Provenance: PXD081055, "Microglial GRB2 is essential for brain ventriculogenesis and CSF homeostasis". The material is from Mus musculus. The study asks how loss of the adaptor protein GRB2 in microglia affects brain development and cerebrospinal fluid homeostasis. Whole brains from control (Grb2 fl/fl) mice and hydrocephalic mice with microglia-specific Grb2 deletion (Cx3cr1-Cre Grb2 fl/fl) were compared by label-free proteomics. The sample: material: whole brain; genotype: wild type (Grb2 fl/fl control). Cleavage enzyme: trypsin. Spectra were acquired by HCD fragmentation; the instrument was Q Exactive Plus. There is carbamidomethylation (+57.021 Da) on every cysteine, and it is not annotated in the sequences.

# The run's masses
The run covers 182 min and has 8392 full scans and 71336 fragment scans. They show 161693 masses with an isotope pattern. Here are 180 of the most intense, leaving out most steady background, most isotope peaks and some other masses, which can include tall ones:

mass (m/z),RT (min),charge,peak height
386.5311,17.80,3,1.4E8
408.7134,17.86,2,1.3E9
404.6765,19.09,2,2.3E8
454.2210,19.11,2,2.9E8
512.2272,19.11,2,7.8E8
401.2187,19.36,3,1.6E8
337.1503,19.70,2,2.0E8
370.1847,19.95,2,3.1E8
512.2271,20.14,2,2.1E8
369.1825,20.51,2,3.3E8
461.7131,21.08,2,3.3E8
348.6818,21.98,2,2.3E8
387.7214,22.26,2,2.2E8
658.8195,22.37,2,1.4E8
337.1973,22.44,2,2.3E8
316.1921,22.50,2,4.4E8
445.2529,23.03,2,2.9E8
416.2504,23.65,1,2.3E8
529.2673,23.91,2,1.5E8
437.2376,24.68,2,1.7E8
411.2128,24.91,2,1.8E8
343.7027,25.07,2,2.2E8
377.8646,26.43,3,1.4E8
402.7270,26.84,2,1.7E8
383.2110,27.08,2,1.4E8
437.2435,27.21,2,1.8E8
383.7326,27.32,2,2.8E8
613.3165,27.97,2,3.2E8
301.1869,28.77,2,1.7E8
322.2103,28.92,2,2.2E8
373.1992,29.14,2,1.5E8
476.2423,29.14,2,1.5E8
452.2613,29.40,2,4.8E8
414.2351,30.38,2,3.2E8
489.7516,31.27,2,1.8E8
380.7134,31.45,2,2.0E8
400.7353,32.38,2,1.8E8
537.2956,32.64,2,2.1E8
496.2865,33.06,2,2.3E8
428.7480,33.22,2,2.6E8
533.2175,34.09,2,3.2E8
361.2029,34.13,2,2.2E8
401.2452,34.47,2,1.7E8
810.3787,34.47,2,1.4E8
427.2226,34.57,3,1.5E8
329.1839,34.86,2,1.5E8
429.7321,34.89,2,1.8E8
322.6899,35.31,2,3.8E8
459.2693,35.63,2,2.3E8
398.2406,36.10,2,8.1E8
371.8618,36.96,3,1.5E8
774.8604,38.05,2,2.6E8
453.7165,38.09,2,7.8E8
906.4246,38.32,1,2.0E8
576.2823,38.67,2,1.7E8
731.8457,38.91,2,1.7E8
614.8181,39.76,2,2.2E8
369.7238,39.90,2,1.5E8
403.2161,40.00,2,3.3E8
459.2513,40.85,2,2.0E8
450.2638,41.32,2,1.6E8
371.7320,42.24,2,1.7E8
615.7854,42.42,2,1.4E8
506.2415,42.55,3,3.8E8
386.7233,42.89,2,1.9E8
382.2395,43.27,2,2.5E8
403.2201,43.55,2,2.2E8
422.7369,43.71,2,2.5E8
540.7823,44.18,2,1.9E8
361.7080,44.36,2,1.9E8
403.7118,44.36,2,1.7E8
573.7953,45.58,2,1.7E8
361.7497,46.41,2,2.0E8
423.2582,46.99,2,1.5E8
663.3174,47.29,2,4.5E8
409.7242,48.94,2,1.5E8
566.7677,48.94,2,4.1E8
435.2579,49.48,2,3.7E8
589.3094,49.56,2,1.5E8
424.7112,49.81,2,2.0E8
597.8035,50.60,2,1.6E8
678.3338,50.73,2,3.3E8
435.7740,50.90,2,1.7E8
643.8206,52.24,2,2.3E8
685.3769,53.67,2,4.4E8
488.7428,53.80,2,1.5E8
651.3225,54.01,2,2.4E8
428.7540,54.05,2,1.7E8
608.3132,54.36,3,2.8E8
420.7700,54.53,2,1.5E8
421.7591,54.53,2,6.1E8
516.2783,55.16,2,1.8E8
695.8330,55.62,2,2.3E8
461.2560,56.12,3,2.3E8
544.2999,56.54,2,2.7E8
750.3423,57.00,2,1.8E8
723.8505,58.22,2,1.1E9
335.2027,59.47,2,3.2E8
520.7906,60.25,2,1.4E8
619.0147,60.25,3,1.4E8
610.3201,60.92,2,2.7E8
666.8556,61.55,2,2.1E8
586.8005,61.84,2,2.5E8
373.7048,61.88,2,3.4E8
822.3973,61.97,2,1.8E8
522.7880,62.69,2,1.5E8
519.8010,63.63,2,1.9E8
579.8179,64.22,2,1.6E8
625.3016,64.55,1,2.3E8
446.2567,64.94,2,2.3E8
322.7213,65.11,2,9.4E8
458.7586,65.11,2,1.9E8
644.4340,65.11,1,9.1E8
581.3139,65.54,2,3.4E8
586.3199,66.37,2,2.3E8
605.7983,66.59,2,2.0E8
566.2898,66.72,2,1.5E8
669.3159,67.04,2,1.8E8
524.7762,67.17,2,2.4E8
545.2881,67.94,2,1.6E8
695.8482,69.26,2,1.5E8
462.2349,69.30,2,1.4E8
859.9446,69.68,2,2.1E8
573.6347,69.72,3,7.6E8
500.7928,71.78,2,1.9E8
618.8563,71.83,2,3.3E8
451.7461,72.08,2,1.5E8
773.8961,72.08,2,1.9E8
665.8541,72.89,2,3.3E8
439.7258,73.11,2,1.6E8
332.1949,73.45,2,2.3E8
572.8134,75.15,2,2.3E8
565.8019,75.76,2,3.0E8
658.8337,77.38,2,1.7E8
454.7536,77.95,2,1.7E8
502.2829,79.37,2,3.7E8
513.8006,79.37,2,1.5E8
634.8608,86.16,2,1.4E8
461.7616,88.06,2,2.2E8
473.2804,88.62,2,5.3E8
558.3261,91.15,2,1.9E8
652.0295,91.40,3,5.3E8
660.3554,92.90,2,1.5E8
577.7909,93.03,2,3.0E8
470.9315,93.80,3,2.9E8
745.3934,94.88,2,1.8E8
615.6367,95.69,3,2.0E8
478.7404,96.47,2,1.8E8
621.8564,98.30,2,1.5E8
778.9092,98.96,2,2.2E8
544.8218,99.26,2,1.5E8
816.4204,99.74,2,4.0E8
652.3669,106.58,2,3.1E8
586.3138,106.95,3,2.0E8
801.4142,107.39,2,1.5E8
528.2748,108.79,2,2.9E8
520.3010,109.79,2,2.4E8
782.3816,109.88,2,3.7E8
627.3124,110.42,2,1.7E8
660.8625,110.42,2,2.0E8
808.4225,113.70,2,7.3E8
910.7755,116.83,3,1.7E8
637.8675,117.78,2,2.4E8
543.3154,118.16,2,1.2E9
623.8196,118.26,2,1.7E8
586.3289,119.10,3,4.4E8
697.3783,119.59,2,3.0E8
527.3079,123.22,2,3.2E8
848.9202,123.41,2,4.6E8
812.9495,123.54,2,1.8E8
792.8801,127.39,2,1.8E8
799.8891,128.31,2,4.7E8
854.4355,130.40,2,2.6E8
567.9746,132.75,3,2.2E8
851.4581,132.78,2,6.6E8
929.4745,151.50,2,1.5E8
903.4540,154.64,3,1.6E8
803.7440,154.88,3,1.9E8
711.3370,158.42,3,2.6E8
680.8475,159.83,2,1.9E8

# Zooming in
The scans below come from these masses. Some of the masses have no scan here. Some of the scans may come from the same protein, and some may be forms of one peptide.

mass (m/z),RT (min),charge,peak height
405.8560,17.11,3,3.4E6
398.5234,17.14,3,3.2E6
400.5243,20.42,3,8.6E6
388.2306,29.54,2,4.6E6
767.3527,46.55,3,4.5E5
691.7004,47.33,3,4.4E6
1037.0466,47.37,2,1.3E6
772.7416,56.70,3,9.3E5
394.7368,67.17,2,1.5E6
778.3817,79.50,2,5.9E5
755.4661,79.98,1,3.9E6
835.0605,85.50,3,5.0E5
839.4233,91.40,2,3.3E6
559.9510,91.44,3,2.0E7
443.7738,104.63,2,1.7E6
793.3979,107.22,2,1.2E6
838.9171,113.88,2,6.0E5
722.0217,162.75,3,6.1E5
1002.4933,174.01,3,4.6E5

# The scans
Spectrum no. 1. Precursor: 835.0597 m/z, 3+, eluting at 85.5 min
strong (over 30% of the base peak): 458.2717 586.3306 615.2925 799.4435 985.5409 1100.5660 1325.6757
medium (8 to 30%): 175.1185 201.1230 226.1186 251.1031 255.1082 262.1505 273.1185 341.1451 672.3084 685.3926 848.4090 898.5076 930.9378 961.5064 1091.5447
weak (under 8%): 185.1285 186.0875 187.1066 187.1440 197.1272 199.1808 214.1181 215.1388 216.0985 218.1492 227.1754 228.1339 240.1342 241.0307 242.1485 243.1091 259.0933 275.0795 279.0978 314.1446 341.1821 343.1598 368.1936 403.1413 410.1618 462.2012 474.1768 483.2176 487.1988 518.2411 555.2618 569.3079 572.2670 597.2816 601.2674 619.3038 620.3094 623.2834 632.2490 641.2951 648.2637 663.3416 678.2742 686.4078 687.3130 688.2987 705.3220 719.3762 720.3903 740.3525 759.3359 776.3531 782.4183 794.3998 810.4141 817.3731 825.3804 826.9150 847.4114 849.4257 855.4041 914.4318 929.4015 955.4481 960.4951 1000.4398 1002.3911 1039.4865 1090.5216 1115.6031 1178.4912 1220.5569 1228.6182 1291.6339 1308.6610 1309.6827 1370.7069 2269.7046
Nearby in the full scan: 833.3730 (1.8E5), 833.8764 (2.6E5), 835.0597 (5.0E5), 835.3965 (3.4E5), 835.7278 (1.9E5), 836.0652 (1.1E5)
Ions assigned:
175.12 → y1
262.15 → y2
458.27 → y4
586.33 → y5
685.39 → y6
799.44 → y7
898.51 → y8
985.54 → y9
1100.57 → y10
1228.62 → y11
1325.68 → y12
663.34 → y12++
186.09 → b2
273.12 → b3
705.32 → b7
776.35 → b8
1178.49 → b11
569.31 → y5-NH3
782.42 → y7-NH3
1308.66 → y12-NH3
855.40 → y15-H2O++
255.11 → b3-H2O
368.19 → b4-H2O
483.22 → b5-H2O
687.31 → b7-H2O
688.30 → b7-NH3
759.34 → b8-NH3
1000.44 → b10-H2O
187.11 → int. SV
197.13 → int. PV
201.12 → int. SL
214.12 → int. VN
226.12 → int. PQ
228.13 → int. VQ
243.11 → int. QN
275.08 → int. NC
314.14 → int. AQN
341.15 → int. PQD
403.14 → int. QNC
474.18 → int. AQNC
Putative peptide: ANSLDGFAQNCPQDSVNVQPVSR - 99%
Protein: A-kinase anchor protein SPHKAP (Sphkap, Q6NSW3)

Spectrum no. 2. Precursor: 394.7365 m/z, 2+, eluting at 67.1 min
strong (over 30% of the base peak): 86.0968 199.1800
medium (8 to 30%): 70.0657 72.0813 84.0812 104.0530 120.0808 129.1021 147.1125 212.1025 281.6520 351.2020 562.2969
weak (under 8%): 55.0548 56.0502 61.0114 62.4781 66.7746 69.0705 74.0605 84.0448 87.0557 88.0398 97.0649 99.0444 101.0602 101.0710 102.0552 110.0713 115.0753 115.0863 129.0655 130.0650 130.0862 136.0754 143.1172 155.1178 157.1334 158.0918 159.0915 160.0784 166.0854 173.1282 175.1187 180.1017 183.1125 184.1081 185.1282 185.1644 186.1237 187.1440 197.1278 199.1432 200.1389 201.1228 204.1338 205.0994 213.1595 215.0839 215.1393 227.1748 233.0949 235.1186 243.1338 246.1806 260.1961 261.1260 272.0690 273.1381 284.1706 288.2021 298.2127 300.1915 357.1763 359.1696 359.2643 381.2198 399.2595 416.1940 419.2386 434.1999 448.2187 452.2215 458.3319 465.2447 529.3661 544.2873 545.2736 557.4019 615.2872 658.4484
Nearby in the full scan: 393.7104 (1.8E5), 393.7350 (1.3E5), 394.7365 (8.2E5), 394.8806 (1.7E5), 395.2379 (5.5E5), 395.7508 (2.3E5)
Ions assigned:
147.11 → y1
204.13 → y2
351.20 → y3
465.24 → y4
562.30 → y5
281.65 → y5++
227.17 → b2
129.10 → y1-H2O
130.09 → y1-NH3
186.12 → y2-H2O
448.22 → y4-NH3
545.27 → y5-NH3
273.14 → y5-NH3++
199.18 → a2
184.11 → int. PN-CO
212.10 → int. PN
359.17 → int. PNF
416.19 → int. PNFG
70.07 → imm P
84.08 → imm K-NH3
86.10 → imm L/I
87.06 → imm N
120.08 → imm F
Putative peptide: LLPNFGK - 99%
Protein: AMP deaminase 3 (Ampd3, O08739)
Apparently also in the isolation window: MTVVVLK (2+), giving b2 233.09, y2 260.20, y3 359.26, y4 458.33, y5 557.40, y6 658.45

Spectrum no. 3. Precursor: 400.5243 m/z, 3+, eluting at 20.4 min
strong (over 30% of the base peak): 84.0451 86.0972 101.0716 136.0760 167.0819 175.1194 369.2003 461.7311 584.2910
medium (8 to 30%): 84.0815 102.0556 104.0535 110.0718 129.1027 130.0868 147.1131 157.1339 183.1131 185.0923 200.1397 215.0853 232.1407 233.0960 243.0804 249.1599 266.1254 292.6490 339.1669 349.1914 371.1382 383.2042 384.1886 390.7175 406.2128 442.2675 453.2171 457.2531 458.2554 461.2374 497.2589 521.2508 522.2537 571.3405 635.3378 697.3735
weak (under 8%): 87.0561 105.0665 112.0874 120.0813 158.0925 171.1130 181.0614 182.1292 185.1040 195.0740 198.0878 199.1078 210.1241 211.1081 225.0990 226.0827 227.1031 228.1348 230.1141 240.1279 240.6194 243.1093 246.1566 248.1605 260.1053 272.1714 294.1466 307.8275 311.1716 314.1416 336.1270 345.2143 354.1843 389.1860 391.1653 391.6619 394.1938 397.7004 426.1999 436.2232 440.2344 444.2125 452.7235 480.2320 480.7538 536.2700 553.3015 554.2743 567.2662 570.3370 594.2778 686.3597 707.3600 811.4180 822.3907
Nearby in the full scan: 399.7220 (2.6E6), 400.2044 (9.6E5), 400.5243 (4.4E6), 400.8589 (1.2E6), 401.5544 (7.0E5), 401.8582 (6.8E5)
Ions assigned:
175.12 → y1
232.14 → y2
369.20 → y3
185.10 → y3++
497.26 → y4
584.29 → y5
292.65 → y5++
697.37 → y6
349.19 → y6++
811.42 → y7
406.21 → y7++
158.09 → y1-NH3
480.23 → y4-NH3
240.62 → y4-NH3++
567.27 → y5-NH3
397.70 → y7-NH3++
461.24 → y8-H2O++
461.73 → y8-NH3++
243.08 → b2-H2O
371.14 → b3-H2O
102.06 → a1
233.10 → a2
84.05 → imm E-H2O
86.10 → imm L/I
87.06 → imm N
101.07 → imm Q
104.05 → imm M
110.07 → imm H
112.09 → imm R-NH3
Putative peptide: EMQNLSQHGR - 99%
Protein: Secretory carrier-associated membrane protein 1 (Scamp1, Q8K021)

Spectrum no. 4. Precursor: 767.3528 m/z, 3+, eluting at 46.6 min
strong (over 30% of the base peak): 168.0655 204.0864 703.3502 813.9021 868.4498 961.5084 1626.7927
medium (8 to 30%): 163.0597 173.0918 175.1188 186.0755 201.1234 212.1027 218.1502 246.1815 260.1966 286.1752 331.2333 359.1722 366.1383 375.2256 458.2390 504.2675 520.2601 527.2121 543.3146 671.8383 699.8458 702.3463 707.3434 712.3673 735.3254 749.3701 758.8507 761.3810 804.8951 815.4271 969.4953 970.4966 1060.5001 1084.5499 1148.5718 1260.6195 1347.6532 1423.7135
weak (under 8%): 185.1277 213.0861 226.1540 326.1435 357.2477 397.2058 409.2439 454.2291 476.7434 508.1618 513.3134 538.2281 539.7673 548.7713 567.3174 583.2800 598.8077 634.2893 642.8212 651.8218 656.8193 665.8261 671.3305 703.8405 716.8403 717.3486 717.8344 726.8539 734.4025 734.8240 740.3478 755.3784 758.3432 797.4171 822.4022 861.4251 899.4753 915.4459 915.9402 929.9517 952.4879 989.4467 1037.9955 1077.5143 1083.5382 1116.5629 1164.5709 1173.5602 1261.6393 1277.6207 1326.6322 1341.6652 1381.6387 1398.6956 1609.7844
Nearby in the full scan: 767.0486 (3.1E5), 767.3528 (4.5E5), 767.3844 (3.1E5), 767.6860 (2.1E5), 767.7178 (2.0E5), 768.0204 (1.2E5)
Ions assigned:
246.18 → y2
970.50 → y9
454.23 → b5
567.32 → b6
1277.62 → b13
952.49 → y9-H2O
476.74 → y9-H2O++
822.40 → b9-NH3
201.12 → a2
168.07 → HexNAc-2H2O oxonium
186.08 → HexNAc-H2O oxonium
204.09 → HexNAc oxonium
366.14 → HexHexNAc oxonium
712.37 → Y0++
813.90 → Y1++
915.45 → Y2++
1423.71 → Y0
1626.79 → Y1
915.94 → Y2++ iso1
Putative peptide: DLGPALANSSHDVK, glycosylated (about 876 Da of glycan, composition uncertain) - 90%
Protein: Lysosomal acid glucosylceramidase (Gba1, P17439)

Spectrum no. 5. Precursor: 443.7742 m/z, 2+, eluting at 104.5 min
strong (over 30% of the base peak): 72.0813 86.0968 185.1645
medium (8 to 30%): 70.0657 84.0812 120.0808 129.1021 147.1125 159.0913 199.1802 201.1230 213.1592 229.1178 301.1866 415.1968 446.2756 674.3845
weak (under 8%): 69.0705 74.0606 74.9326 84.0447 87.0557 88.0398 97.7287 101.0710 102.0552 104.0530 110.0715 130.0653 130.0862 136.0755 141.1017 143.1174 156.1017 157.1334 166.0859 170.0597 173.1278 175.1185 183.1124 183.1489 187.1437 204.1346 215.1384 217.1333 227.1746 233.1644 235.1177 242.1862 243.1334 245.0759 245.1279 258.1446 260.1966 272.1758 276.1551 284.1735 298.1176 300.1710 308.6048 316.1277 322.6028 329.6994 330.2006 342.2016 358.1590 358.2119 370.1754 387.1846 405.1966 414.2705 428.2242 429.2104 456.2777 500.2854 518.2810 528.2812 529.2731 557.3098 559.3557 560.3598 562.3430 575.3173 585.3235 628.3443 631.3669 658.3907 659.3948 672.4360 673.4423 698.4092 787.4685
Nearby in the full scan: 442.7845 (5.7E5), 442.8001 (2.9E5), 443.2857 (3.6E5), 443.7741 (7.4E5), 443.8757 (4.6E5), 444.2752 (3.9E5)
Ions assigned:
147.11 → y1
260.20 → y2
446.28 → y3
575.32 → y4
674.38 → y5
787.47 → y6
213.16 → b2
129.10 → y1-H2O
130.09 → y1-NH3
242.19 → y2-H2O
557.31 → y4-H2O
185.16 → a2
201.12 → int. VE-CO
229.12 → int. VE
272.18 → int. WL-CO
298.12 → int. EW-H2O
300.17 → int. WL
316.13 → int. EW
342.20 → int. LVE
415.20 → int. VEW
429.21 → int. EWL
528.28 → int. LVEW
72.08 → imm V
84.04 → imm E-H2O
84.08 → imm K-NH3
86.10 → imm L/I
102.06 → imm E
159.09 → imm W
Putative peptide: VLVEWLK - 99%
Protein: Protein farnesyltransferase/geranylgeranyltransferase type-1 subunit alpha (Fnta, Q61239)

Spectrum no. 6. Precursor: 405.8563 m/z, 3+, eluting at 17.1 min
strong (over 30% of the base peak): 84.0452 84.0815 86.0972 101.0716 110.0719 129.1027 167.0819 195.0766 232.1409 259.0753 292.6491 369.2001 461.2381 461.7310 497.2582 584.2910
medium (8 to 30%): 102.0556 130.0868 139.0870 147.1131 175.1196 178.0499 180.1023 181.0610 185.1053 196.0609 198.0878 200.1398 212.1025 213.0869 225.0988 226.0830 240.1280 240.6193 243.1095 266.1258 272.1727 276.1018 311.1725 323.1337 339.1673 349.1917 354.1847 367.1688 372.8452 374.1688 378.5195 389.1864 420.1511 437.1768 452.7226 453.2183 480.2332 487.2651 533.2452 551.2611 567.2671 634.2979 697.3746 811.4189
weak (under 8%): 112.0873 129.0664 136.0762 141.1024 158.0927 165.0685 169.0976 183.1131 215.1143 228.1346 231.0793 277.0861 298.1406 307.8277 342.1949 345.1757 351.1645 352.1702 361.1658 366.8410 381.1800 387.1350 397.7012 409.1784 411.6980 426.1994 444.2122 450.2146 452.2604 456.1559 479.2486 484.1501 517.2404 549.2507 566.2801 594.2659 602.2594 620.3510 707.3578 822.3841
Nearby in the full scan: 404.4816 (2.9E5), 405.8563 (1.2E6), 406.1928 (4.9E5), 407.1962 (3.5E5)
Compared with scan 3, this peptide measures about 16.00 Da heavier. Shared peaks include that scan's y3, y3++, y4, y5, y5++, y6, y6++ and y7.
Ions assigned:
175.12 → y1
232.14 → y2
369.20 → y3
185.11 → y3++
497.26 → y4
584.29 → y5
292.65 → y5++
697.37 → y6
349.19 → y6++
811.42 → y7
277.09 → b2
158.09 → y1-NH3
215.11 → y2-NH3
352.17 → y3-NH3
479.25 → y4-H2O
480.23 → y4-NH3
240.62 → y4-NH3++
566.28 → y5-H2O
567.27 → y5-NH3
397.70 → y7-NH3++
461.24 → y8-H2O++
461.73 → y8-NH3++
213.09 → b2-CH4SO
259.08 → b2-H2O
387.14 → b3-H2O
102.06 → a1
200.14 → int. NL-CO
228.13 → int. NL
243.11 → int. QN
266.13 → int. QH
276.10 → int. M[Oxidation]Q
84.05 → imm E-H2O
86.10 → imm L/I
101.07 → imm Q
110.07 → imm H
112.09 → imm R-NH3
Putative peptide: EM[Oxidation]QNLSQHGR - 99%
Protein: Secretory carrier-associated membrane protein 1 (Scamp1, Q8K021)

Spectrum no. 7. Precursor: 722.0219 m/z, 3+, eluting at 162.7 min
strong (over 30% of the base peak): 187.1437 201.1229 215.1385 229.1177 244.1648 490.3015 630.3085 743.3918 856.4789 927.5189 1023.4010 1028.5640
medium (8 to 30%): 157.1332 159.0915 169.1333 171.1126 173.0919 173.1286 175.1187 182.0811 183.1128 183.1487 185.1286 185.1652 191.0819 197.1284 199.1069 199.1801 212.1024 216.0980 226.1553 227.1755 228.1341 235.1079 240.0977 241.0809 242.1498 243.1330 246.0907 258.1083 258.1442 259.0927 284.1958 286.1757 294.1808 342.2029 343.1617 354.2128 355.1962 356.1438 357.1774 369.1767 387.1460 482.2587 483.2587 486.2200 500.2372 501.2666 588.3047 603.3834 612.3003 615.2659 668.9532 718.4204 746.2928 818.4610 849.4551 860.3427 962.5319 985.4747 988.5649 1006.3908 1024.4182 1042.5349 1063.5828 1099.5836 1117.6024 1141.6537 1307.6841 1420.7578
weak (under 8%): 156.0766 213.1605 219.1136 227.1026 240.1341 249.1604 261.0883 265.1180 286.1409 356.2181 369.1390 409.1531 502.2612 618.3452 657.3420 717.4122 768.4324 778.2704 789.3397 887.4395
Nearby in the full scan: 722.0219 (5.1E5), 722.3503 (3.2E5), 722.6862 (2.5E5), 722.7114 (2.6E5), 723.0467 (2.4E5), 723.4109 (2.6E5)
Ions assigned:
244.16 → y2
501.27 → y4
630.31 → y5
743.39 → y6
856.48 → y7
927.52 → y8
1028.56 → y9
1141.65 → y10
229.12 → b2
357.18 → b3
486.22 → b4
615.27 → b5
746.29 → b6
860.34 → b7
1023.40 → b8
226.16 → y2-H2O
354.21 → y3-H2O
355.20 → y3-NH3
483.26 → y4-H2O
612.30 → y5-H2O
1006.39 → b8-NH3
201.12 → a2
157.13 → int. AI-CO
173.09 → int. TA
185.13 → int. AI
187.14 → int. IT-CO
197.13 → int. IT-H2O
199.18 → int. II-CO
215.14 → int. IT
227.18 → int. II
240.10 → int. QE-H2O
241.08 → int. EE-H2O
242.15 → int. LQ
243.13 → int. IE
246.09 → int. MN
258.11 → int. QE
259.09 → int. EE
261.09 → int. EM
286.18 → int. ITA
356.22 → int. IIE
409.15 → int. MNY
500.24 → int. LQEE
Putative peptide: DLQEEMNYITAIIEEQPK - 99%
Protein: Protein farnesyltransferase/geranylgeranyltransferase type-1 subunit alpha (Fnta, Q61239)

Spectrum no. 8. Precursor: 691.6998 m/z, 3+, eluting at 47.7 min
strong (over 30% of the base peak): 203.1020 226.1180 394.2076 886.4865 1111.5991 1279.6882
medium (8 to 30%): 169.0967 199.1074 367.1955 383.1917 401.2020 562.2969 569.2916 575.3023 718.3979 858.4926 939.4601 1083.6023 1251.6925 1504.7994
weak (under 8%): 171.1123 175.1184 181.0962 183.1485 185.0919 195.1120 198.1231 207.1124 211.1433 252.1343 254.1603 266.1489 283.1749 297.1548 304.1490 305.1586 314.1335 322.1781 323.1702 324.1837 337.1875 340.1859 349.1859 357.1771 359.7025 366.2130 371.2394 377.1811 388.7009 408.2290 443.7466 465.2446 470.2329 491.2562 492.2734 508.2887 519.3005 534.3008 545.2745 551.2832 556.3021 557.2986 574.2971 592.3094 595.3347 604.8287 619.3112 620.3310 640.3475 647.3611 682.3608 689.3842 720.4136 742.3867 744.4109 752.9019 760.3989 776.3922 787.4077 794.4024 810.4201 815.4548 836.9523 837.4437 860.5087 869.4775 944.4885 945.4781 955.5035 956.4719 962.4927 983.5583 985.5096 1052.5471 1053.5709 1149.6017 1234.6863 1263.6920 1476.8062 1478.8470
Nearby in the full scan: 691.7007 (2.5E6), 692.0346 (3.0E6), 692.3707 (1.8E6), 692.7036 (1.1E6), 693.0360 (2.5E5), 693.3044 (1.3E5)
Ions assigned:
203.10 → y2
304.15 → y3
401.20 → y4
569.29 → y6
794.40 → y8
962.49 → y10
254.16 → b2
519.30 → b5
647.36 → b6
324.18 → b6++
718.40 → b7
359.70 → b7++
815.45 → b8
408.23 → b8++
886.49 → b9
443.75 → b9++
492.27 → b10++
1111.60 → b11
556.30 → b11++
604.83 → b12++
1279.69 → b13
640.35 → b13++
1504.80 → b15
752.90 → b15++
836.95 → b17++
185.09 → y2-H2O
383.19 → y4-H2O
551.28 → y6-H2O
776.39 → y8-H2O
944.49 → y10-H2O
858.49 → a9
1083.60 → a11
1251.69 → a13
1476.81 → a15
169.10 → int. PA
171.11 → int. PT-CO
181.10 → int. PT-H2O
195.11 → int. PP
198.12 → int. PQ-CO
199.11 → int. PT
226.12 → int. PQ
266.15 → int. PPA
297.15 → int. PAQ
323.17 → int. PQP
337.19 → int. APAP
367.20 → int. PAPT
394.21 → int. PPAQ
465.24 → int. PPAQA
491.26 → int. PPPAQ
562.30 → int. PPPAQA
592.31 → int. PQPAPT
Putative peptide: RPPPAQAPAPQPAPQPAPTPS - 99%
Protein: Synapsin-2 (Syn2, Q64332)

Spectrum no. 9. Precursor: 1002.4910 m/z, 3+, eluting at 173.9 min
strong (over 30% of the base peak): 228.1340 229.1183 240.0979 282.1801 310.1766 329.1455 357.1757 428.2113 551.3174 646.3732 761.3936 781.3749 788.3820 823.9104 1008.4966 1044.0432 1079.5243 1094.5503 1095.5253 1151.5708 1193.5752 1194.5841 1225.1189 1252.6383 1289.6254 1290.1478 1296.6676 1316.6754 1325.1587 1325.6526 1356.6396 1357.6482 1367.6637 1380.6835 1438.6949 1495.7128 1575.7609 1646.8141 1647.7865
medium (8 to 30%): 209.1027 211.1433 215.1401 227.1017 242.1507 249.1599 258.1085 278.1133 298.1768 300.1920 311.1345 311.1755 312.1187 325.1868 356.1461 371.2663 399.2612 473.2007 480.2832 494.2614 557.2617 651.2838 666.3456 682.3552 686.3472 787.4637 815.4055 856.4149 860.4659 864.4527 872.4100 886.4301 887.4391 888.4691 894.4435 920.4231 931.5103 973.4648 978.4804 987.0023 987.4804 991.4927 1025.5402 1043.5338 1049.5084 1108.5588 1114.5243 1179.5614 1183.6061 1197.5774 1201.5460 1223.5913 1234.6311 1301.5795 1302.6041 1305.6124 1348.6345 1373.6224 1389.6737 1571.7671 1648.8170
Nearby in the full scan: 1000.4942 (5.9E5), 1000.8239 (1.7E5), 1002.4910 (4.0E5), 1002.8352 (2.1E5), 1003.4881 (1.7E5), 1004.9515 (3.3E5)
Ions assigned:
646.37 → y5
761.39 → y6
860.47 → y7
931.51 → y8
1094.55 → y9
1252.64 → y11
1367.66 → y12
1438.69 → y13
1575.76 → y14
788.38 → y14++
1646.81 → y15
823.91 → y15++
987.00 → y18++
1043.53 → y19++
1151.57 → y21++
1225.12 → y22++
1289.63 → y23++
1325.16 → y24++
229.12 → b2
357.18 → b3
428.21 → b4
557.26 → b5
1234.63 → y11-H2O
978.48 → y18-NH3++
1380.68 → y25-NH3++
1114.52 → b21-NH3++
1301.58 → b24-NH3++
311.13 → int. EQA-H2O
329.15 → int. EQA
1044.04 → y19++ iso1
1325.65 → y24++ iso1
Putative peptide: VEQAEFSELNLVAHADGTYAVDMQVLR - 99%
Protein: Synapsin-2 (Syn2, Q64332)

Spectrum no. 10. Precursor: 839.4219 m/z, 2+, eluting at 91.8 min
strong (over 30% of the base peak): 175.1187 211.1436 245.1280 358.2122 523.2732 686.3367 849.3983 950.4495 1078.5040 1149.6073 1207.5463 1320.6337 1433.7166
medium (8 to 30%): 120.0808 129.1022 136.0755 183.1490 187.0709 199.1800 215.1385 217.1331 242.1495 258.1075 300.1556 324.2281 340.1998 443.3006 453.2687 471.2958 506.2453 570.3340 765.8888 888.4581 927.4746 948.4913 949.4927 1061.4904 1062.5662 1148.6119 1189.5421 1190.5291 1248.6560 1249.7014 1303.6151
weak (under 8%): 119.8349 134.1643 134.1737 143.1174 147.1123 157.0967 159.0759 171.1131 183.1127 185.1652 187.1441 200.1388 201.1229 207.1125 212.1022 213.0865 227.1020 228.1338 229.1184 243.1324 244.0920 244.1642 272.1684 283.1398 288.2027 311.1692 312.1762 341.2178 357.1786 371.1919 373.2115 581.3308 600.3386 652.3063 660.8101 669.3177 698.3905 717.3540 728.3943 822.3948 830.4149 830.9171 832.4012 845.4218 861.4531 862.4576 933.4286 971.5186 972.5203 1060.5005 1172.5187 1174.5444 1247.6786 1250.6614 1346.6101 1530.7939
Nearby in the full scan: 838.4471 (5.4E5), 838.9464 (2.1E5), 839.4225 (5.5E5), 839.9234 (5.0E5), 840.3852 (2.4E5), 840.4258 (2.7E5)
Ions assigned:
175.12 → y1
312.18 → y2
523.27 → y4
686.34 → y5
849.40 → y6
950.45 → y7
1078.50 → y8
1207.55 → y9
1320.63 → y10
1433.72 → y11
717.35 → y11++
765.89 → y12++
245.13 → b2
358.21 → b3
471.30 → b4
600.34 → b5
728.39 → b6
506.25 → y4-NH3
933.43 → y7-NH3
1060.50 → y8-H2O
1189.54 → y9-H2O
1190.53 → y9-NH3
1303.62 → y10-NH3
652.31 → y10-NH3++
340.20 → b3-H2O
217.13 → a2
443.30 → a4
830.41 → precursor-H2O++
183.15 → int. PL-CO
211.14 → int. PL
212.10 → int. PN
215.14 → int. IE-CO
243.13 → int. IE
258.11 → int. EQ
324.23 → int. PLI
371.19 → int. IEQ
453.27 → int. PLIE
581.33 → int. PLIEQ
120.08 → imm F
136.08 → imm Y
830.92 → precursor-H2O++ iso1
Putative peptide: FPLIEQTYYPNHR - 99%
Protein: Synapsin-2 (Syn2, Q64332)

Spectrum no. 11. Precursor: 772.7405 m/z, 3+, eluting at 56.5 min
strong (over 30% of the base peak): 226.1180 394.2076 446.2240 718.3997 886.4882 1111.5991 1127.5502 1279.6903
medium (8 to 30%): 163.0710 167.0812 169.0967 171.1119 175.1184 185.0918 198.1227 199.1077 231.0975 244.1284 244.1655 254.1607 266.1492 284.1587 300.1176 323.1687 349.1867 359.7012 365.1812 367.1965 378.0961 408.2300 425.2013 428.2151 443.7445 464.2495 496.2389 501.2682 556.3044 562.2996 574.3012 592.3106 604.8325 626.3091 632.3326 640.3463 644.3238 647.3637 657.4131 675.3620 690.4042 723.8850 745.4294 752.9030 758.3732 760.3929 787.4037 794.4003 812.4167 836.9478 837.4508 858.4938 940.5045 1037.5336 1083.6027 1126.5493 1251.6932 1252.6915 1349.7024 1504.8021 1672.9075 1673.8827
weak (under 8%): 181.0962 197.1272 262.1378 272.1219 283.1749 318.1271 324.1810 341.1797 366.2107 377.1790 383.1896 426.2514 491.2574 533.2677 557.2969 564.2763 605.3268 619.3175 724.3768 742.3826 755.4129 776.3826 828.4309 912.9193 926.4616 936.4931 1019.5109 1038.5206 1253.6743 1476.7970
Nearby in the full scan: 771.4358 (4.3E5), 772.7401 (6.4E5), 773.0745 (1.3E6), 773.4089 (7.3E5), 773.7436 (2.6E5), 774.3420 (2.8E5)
Relative to scan 8, this peptide measures about 243.12 Da heavier. Shared peaks include scan 8's b11, b11++, b12++, b13, b13++, b15, b15++ and b17++. Shifted by that mass: that scan's y2 to 446.22 (y5 here), y4 to 644.32 (y7 here), y6 to 812.42 (y9 here), y8 to 1037.53 (y11 here).
Ions assigned:
163.07 → y2
262.14 → y3
446.22 → y5
644.32 → y7
812.42 → y9
1037.53 → y11
254.16 → b2
647.36 → b6
324.18 → b6++
718.40 → b7
359.70 → b7++
408.23 → b8++
886.49 → b9
443.74 → b9++
1111.60 → b11
556.30 → b11++
604.83 → b12++
1279.69 → b13
640.35 → b13++
1504.80 → b15
752.90 → b15++
1672.91 → b17
836.95 → b17++
244.13 → y3-H2O
428.22 → y5-H2O
626.31 → y7-H2O
794.40 → y9-H2O
1019.51 → y11-H2O
828.43 → b17-NH3++
690.40 → a7
858.49 → a9
1083.60 → a11
1251.69 → a13
1476.80 → a15
167.08 → int. PS-H2O
169.10 → int. PA
171.11 → int. PT-CO
181.10 → int. PT-H2O
185.09 → int. PS
198.12 → int. PQ-CO
199.11 → int. PT
226.12 → int. PQ
266.15 → int. PPA
284.16 → int. PSV
323.17 → int. PQP
341.18 → int. PSVG
367.20 → int. PAPT
383.19 → int. PTPS
394.21 → int. PPAQ
464.25 → int. PAPTP
491.26 → int. PPPAQ
562.30 → int. PPPAQA
592.31 → int. PQPAPT
619.32 → int. PQPAPQ
837.45 → b17++ iso1
1252.69 → a13 iso1
Putative peptide: RPPPAQAPAPQPAPQPAPTPSVGS - 99%
Protein: Synapsin-2 (Syn2, Q64332)

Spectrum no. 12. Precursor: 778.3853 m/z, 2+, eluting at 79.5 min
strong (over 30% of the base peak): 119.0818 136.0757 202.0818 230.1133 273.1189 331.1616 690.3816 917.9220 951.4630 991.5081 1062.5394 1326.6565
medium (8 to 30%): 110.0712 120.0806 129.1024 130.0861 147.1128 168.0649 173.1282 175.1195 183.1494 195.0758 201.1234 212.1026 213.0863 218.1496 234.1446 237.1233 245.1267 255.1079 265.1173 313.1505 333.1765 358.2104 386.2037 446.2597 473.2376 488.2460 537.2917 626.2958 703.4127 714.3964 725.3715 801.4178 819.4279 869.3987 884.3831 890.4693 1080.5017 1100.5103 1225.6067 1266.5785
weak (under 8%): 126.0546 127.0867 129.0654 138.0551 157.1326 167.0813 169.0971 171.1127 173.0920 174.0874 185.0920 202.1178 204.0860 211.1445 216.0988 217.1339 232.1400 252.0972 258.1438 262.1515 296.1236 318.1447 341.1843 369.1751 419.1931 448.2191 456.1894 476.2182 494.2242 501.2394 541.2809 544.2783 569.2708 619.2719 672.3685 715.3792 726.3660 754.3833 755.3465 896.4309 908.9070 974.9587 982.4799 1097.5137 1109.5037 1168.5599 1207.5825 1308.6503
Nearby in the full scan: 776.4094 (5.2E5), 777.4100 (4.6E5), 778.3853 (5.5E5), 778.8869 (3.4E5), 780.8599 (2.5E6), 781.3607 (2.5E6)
Ions assigned:
147.11 → y1
218.15 → y2
333.18 → y3
446.26 → y4
690.38 → y6
819.43 → y7
890.47 → y8
991.51 → y9
1062.54 → y10
1225.61 → y11
1326.66 → y12
230.11 → b2
331.16 → b3
494.22 → b4
129.10 → y1-H2O
130.09 → y1-NH3
201.12 → y2-NH3
672.37 → y6-H2O
801.42 → y7-H2O
1308.65 → y12-H2O
212.10 → b2-H2O
213.09 → b2-NH3
313.15 → b3-H2O
476.22 → b4-H2O
202.12 → a2
173.09 → int. AT
217.13 → int. PF-CO
237.12 → int. TY-CO
245.13 → int. PF
265.12 → int. TY
358.21 → int. PFI
473.24 → int. PFID
544.28 → int. PFIDA
120.08 → imm F
136.08 → imm Y
Putative peptide: TQTYATAEPFIDAK - 99%
Protein: Synapsin-2 (Syn2, Q64332)

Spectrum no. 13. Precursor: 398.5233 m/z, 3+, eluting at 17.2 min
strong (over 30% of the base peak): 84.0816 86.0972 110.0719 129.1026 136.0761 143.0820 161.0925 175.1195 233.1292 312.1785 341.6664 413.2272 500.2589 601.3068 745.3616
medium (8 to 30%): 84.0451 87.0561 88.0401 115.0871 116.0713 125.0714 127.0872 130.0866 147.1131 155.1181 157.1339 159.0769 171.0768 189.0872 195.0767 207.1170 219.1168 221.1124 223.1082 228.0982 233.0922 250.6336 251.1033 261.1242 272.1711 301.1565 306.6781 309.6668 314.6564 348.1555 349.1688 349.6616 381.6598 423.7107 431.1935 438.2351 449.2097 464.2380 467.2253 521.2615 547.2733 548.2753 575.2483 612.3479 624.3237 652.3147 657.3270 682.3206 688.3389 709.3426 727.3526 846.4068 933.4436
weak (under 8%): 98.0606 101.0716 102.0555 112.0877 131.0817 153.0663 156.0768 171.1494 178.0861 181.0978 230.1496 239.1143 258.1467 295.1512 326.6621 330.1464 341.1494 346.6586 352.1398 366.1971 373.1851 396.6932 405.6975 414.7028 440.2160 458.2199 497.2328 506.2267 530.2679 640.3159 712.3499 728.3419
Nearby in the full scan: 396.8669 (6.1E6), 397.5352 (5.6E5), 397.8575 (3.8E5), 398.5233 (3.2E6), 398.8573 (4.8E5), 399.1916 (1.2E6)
Ions assigned:
175.12 → y1
312.18 → y2
413.23 → y3
207.12 → y3++
500.26 → y4
250.63 → y4++
601.31 → y5
301.16 → y5++
688.34 → y6
745.36 → y7
373.19 → y7++
846.41 → y8
423.71 → y8++
933.44 → y9
467.23 → y9++
261.12 → b2
348.16 → b3
506.23 → b5
295.15 → y2-NH3
727.35 → y7-H2O
414.70 → y8-H2O++
458.22 → y9-H2O++
330.15 → b3-H2O
431.19 → b4-H2O
575.25 → b6-H2O
233.13 → a2
131.08 → int. TG-CO
159.08 → int. TG
161.09 → int. ST-CO
171.08 → int. ST-H2O
189.09 → int. ST
223.11 → int. YS-CO
233.09 → int. YS-H2O
239.11 → int. TH
251.10 → int. YS
110.07 → imm H
112.09 → imm R-NH3
136.08 → imm Y
Putative peptide: PYSTGSTSTHR - 99%
Protein: Mitochondrial glutamate carrier 2 (Slc25a18, Q9DB41)

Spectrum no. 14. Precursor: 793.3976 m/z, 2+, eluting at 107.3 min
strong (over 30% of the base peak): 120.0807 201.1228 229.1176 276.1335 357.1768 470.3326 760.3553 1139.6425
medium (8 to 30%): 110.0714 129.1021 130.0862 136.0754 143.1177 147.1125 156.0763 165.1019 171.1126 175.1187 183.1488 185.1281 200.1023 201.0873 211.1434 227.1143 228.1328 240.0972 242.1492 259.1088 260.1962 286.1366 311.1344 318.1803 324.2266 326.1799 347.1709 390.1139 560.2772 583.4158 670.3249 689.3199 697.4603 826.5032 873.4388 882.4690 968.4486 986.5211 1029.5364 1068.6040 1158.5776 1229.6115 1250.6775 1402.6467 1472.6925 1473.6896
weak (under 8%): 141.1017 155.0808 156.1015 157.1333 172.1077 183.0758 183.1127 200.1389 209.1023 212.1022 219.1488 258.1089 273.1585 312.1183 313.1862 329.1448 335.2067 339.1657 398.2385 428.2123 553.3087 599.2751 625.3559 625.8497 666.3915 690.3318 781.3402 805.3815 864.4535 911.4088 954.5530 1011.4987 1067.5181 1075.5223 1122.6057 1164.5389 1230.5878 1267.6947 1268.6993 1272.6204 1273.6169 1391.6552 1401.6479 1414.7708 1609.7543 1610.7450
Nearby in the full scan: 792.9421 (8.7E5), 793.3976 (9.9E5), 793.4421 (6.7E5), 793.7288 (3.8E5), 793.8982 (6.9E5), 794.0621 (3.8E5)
Compared with scan 9, this peptide measures about 1419.67 Da lighter. Shared peaks include that scan's b2, b3 and b4.
Ions assigned:
156.08 → y1
227.11 → y2
326.18 → y3
553.31 → y5
666.39 → y6
882.47 → y8
1029.54 → y9
1158.58 → y10
1229.61 → y11
229.12 → b2
357.18 → b3
428.21 → b4
209.10 → y2-H2O
864.45 → y8-H2O
339.17 → b3-H2O
201.12 → a2
311.13 → int. EQA-H2O
329.14 → int. EQA
398.24 → int. NLVA
110.07 → imm H
120.08 → imm F
Putative peptide: VEQAEFSELNLVAH - 99%
Protein: Synapsin-2 (Syn2, Q64332)

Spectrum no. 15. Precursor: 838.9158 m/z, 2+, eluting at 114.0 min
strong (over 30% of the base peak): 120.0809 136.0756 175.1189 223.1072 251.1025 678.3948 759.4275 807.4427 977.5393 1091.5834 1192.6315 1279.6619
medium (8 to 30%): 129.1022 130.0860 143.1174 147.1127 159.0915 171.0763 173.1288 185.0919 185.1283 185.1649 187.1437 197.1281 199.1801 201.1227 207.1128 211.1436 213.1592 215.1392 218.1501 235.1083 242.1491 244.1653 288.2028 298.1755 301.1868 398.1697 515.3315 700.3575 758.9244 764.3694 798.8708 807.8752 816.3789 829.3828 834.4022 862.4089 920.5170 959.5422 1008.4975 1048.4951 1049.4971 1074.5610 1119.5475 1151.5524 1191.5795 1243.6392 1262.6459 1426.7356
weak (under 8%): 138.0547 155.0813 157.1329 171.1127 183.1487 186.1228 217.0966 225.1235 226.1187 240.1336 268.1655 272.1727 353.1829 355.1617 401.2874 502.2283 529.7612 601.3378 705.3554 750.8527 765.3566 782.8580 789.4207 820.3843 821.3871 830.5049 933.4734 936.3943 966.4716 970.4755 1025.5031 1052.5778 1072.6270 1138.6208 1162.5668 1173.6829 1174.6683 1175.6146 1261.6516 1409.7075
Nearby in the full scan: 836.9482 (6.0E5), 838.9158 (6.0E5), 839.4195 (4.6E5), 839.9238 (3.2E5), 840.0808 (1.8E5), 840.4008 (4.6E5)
Ions assigned:
175.12 → y1
288.20 → y2
401.29 → y3
515.33 → y4
678.39 → y5
807.44 → y6
920.52 → y7
977.54 → y8
1091.58 → y9
1192.63 → y10
1279.66 → y11
1426.74 → y12
251.10 → b2
398.17 → b3
789.42 → y6-H2O
1074.56 → y9-NH3
1175.61 → y10-NH3
1261.65 → y11-H2O
1262.65 → y11-NH3
1409.71 → y12-NH3
705.36 → y12-NH3++
223.11 → a2
143.12 → int. GI-CO
171.11 → int. GI
207.11 → int. FS-CO
217.10 → int. FS-H2O
235.11 → int. FS
120.08 → imm F
136.08 → imm Y
Putative peptide: SYFSTNGIEYNIIR - 99%
Protein: Lysosomal acid glucosylceramidase (Gba1, P17439)

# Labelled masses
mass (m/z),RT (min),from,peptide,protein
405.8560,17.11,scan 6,EM[Oxidation]QNLSQHGR,Scamp1
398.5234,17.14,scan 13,PYSTGSTSTHR,Slc25a18
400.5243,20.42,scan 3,EMQNLSQHGR,Scamp1
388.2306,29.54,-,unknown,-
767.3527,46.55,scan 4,DLGPALANSSHDVK carrying about 876 Da of N-glycan of unsettled composition,Gba1
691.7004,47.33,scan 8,RPPPAQAPAPQPAPQPAPTPS,Syn2
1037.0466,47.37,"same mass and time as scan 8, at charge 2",RPPPAQAPAPQPAPQPAPTPS,Syn2
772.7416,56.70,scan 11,RPPPAQAPAPQPAPQPAPTPSVGS,Syn2
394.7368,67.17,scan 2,LLPNFGK,Ampd3
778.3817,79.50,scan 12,TQTYATAEPFIDAK,Syn2
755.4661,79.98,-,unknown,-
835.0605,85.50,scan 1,ANSLDGFAQNCPQDSVNVQPVSR,Sphkap
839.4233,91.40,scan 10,FPLIEQTYYPNHR,Syn2
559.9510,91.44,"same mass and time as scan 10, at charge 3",FPLIEQTYYPNHR,Syn2
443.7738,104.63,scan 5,VLVEWLK,Fnta
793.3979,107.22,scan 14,VEQAEFSELNLVAH,Syn2
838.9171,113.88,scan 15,SYFSTNGIEYNIIR,Gba1
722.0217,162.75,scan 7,DLQEEMNYITAIIEEQPK,Fnta
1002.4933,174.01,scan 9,VEQAEFSELNLVAHADGTYAVDMQVLR,Syn2

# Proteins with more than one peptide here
- Scans 4 and 15: 2 peptides of Lysosomal acid glucosylceramidase (Gba1, P17439). These scans cover residues 126-139 and 282-295 of its 515 residues.
- Scans 5 and 7: 2 peptides of Protein farnesyltransferase/geranylgeranyltransferase type-1 subunit alpha (Fnta, Q61239). These scans cover residues 147-164 and 174-180 of its 377 residues.
- Scans 8, 9, 10, 11, 12 and 14: 6 peptides of Synapsin-2 (Syn2, Q64332). These scans cover residues 59-82, 144-170, 245-257 and 299-312 of its 586 residues.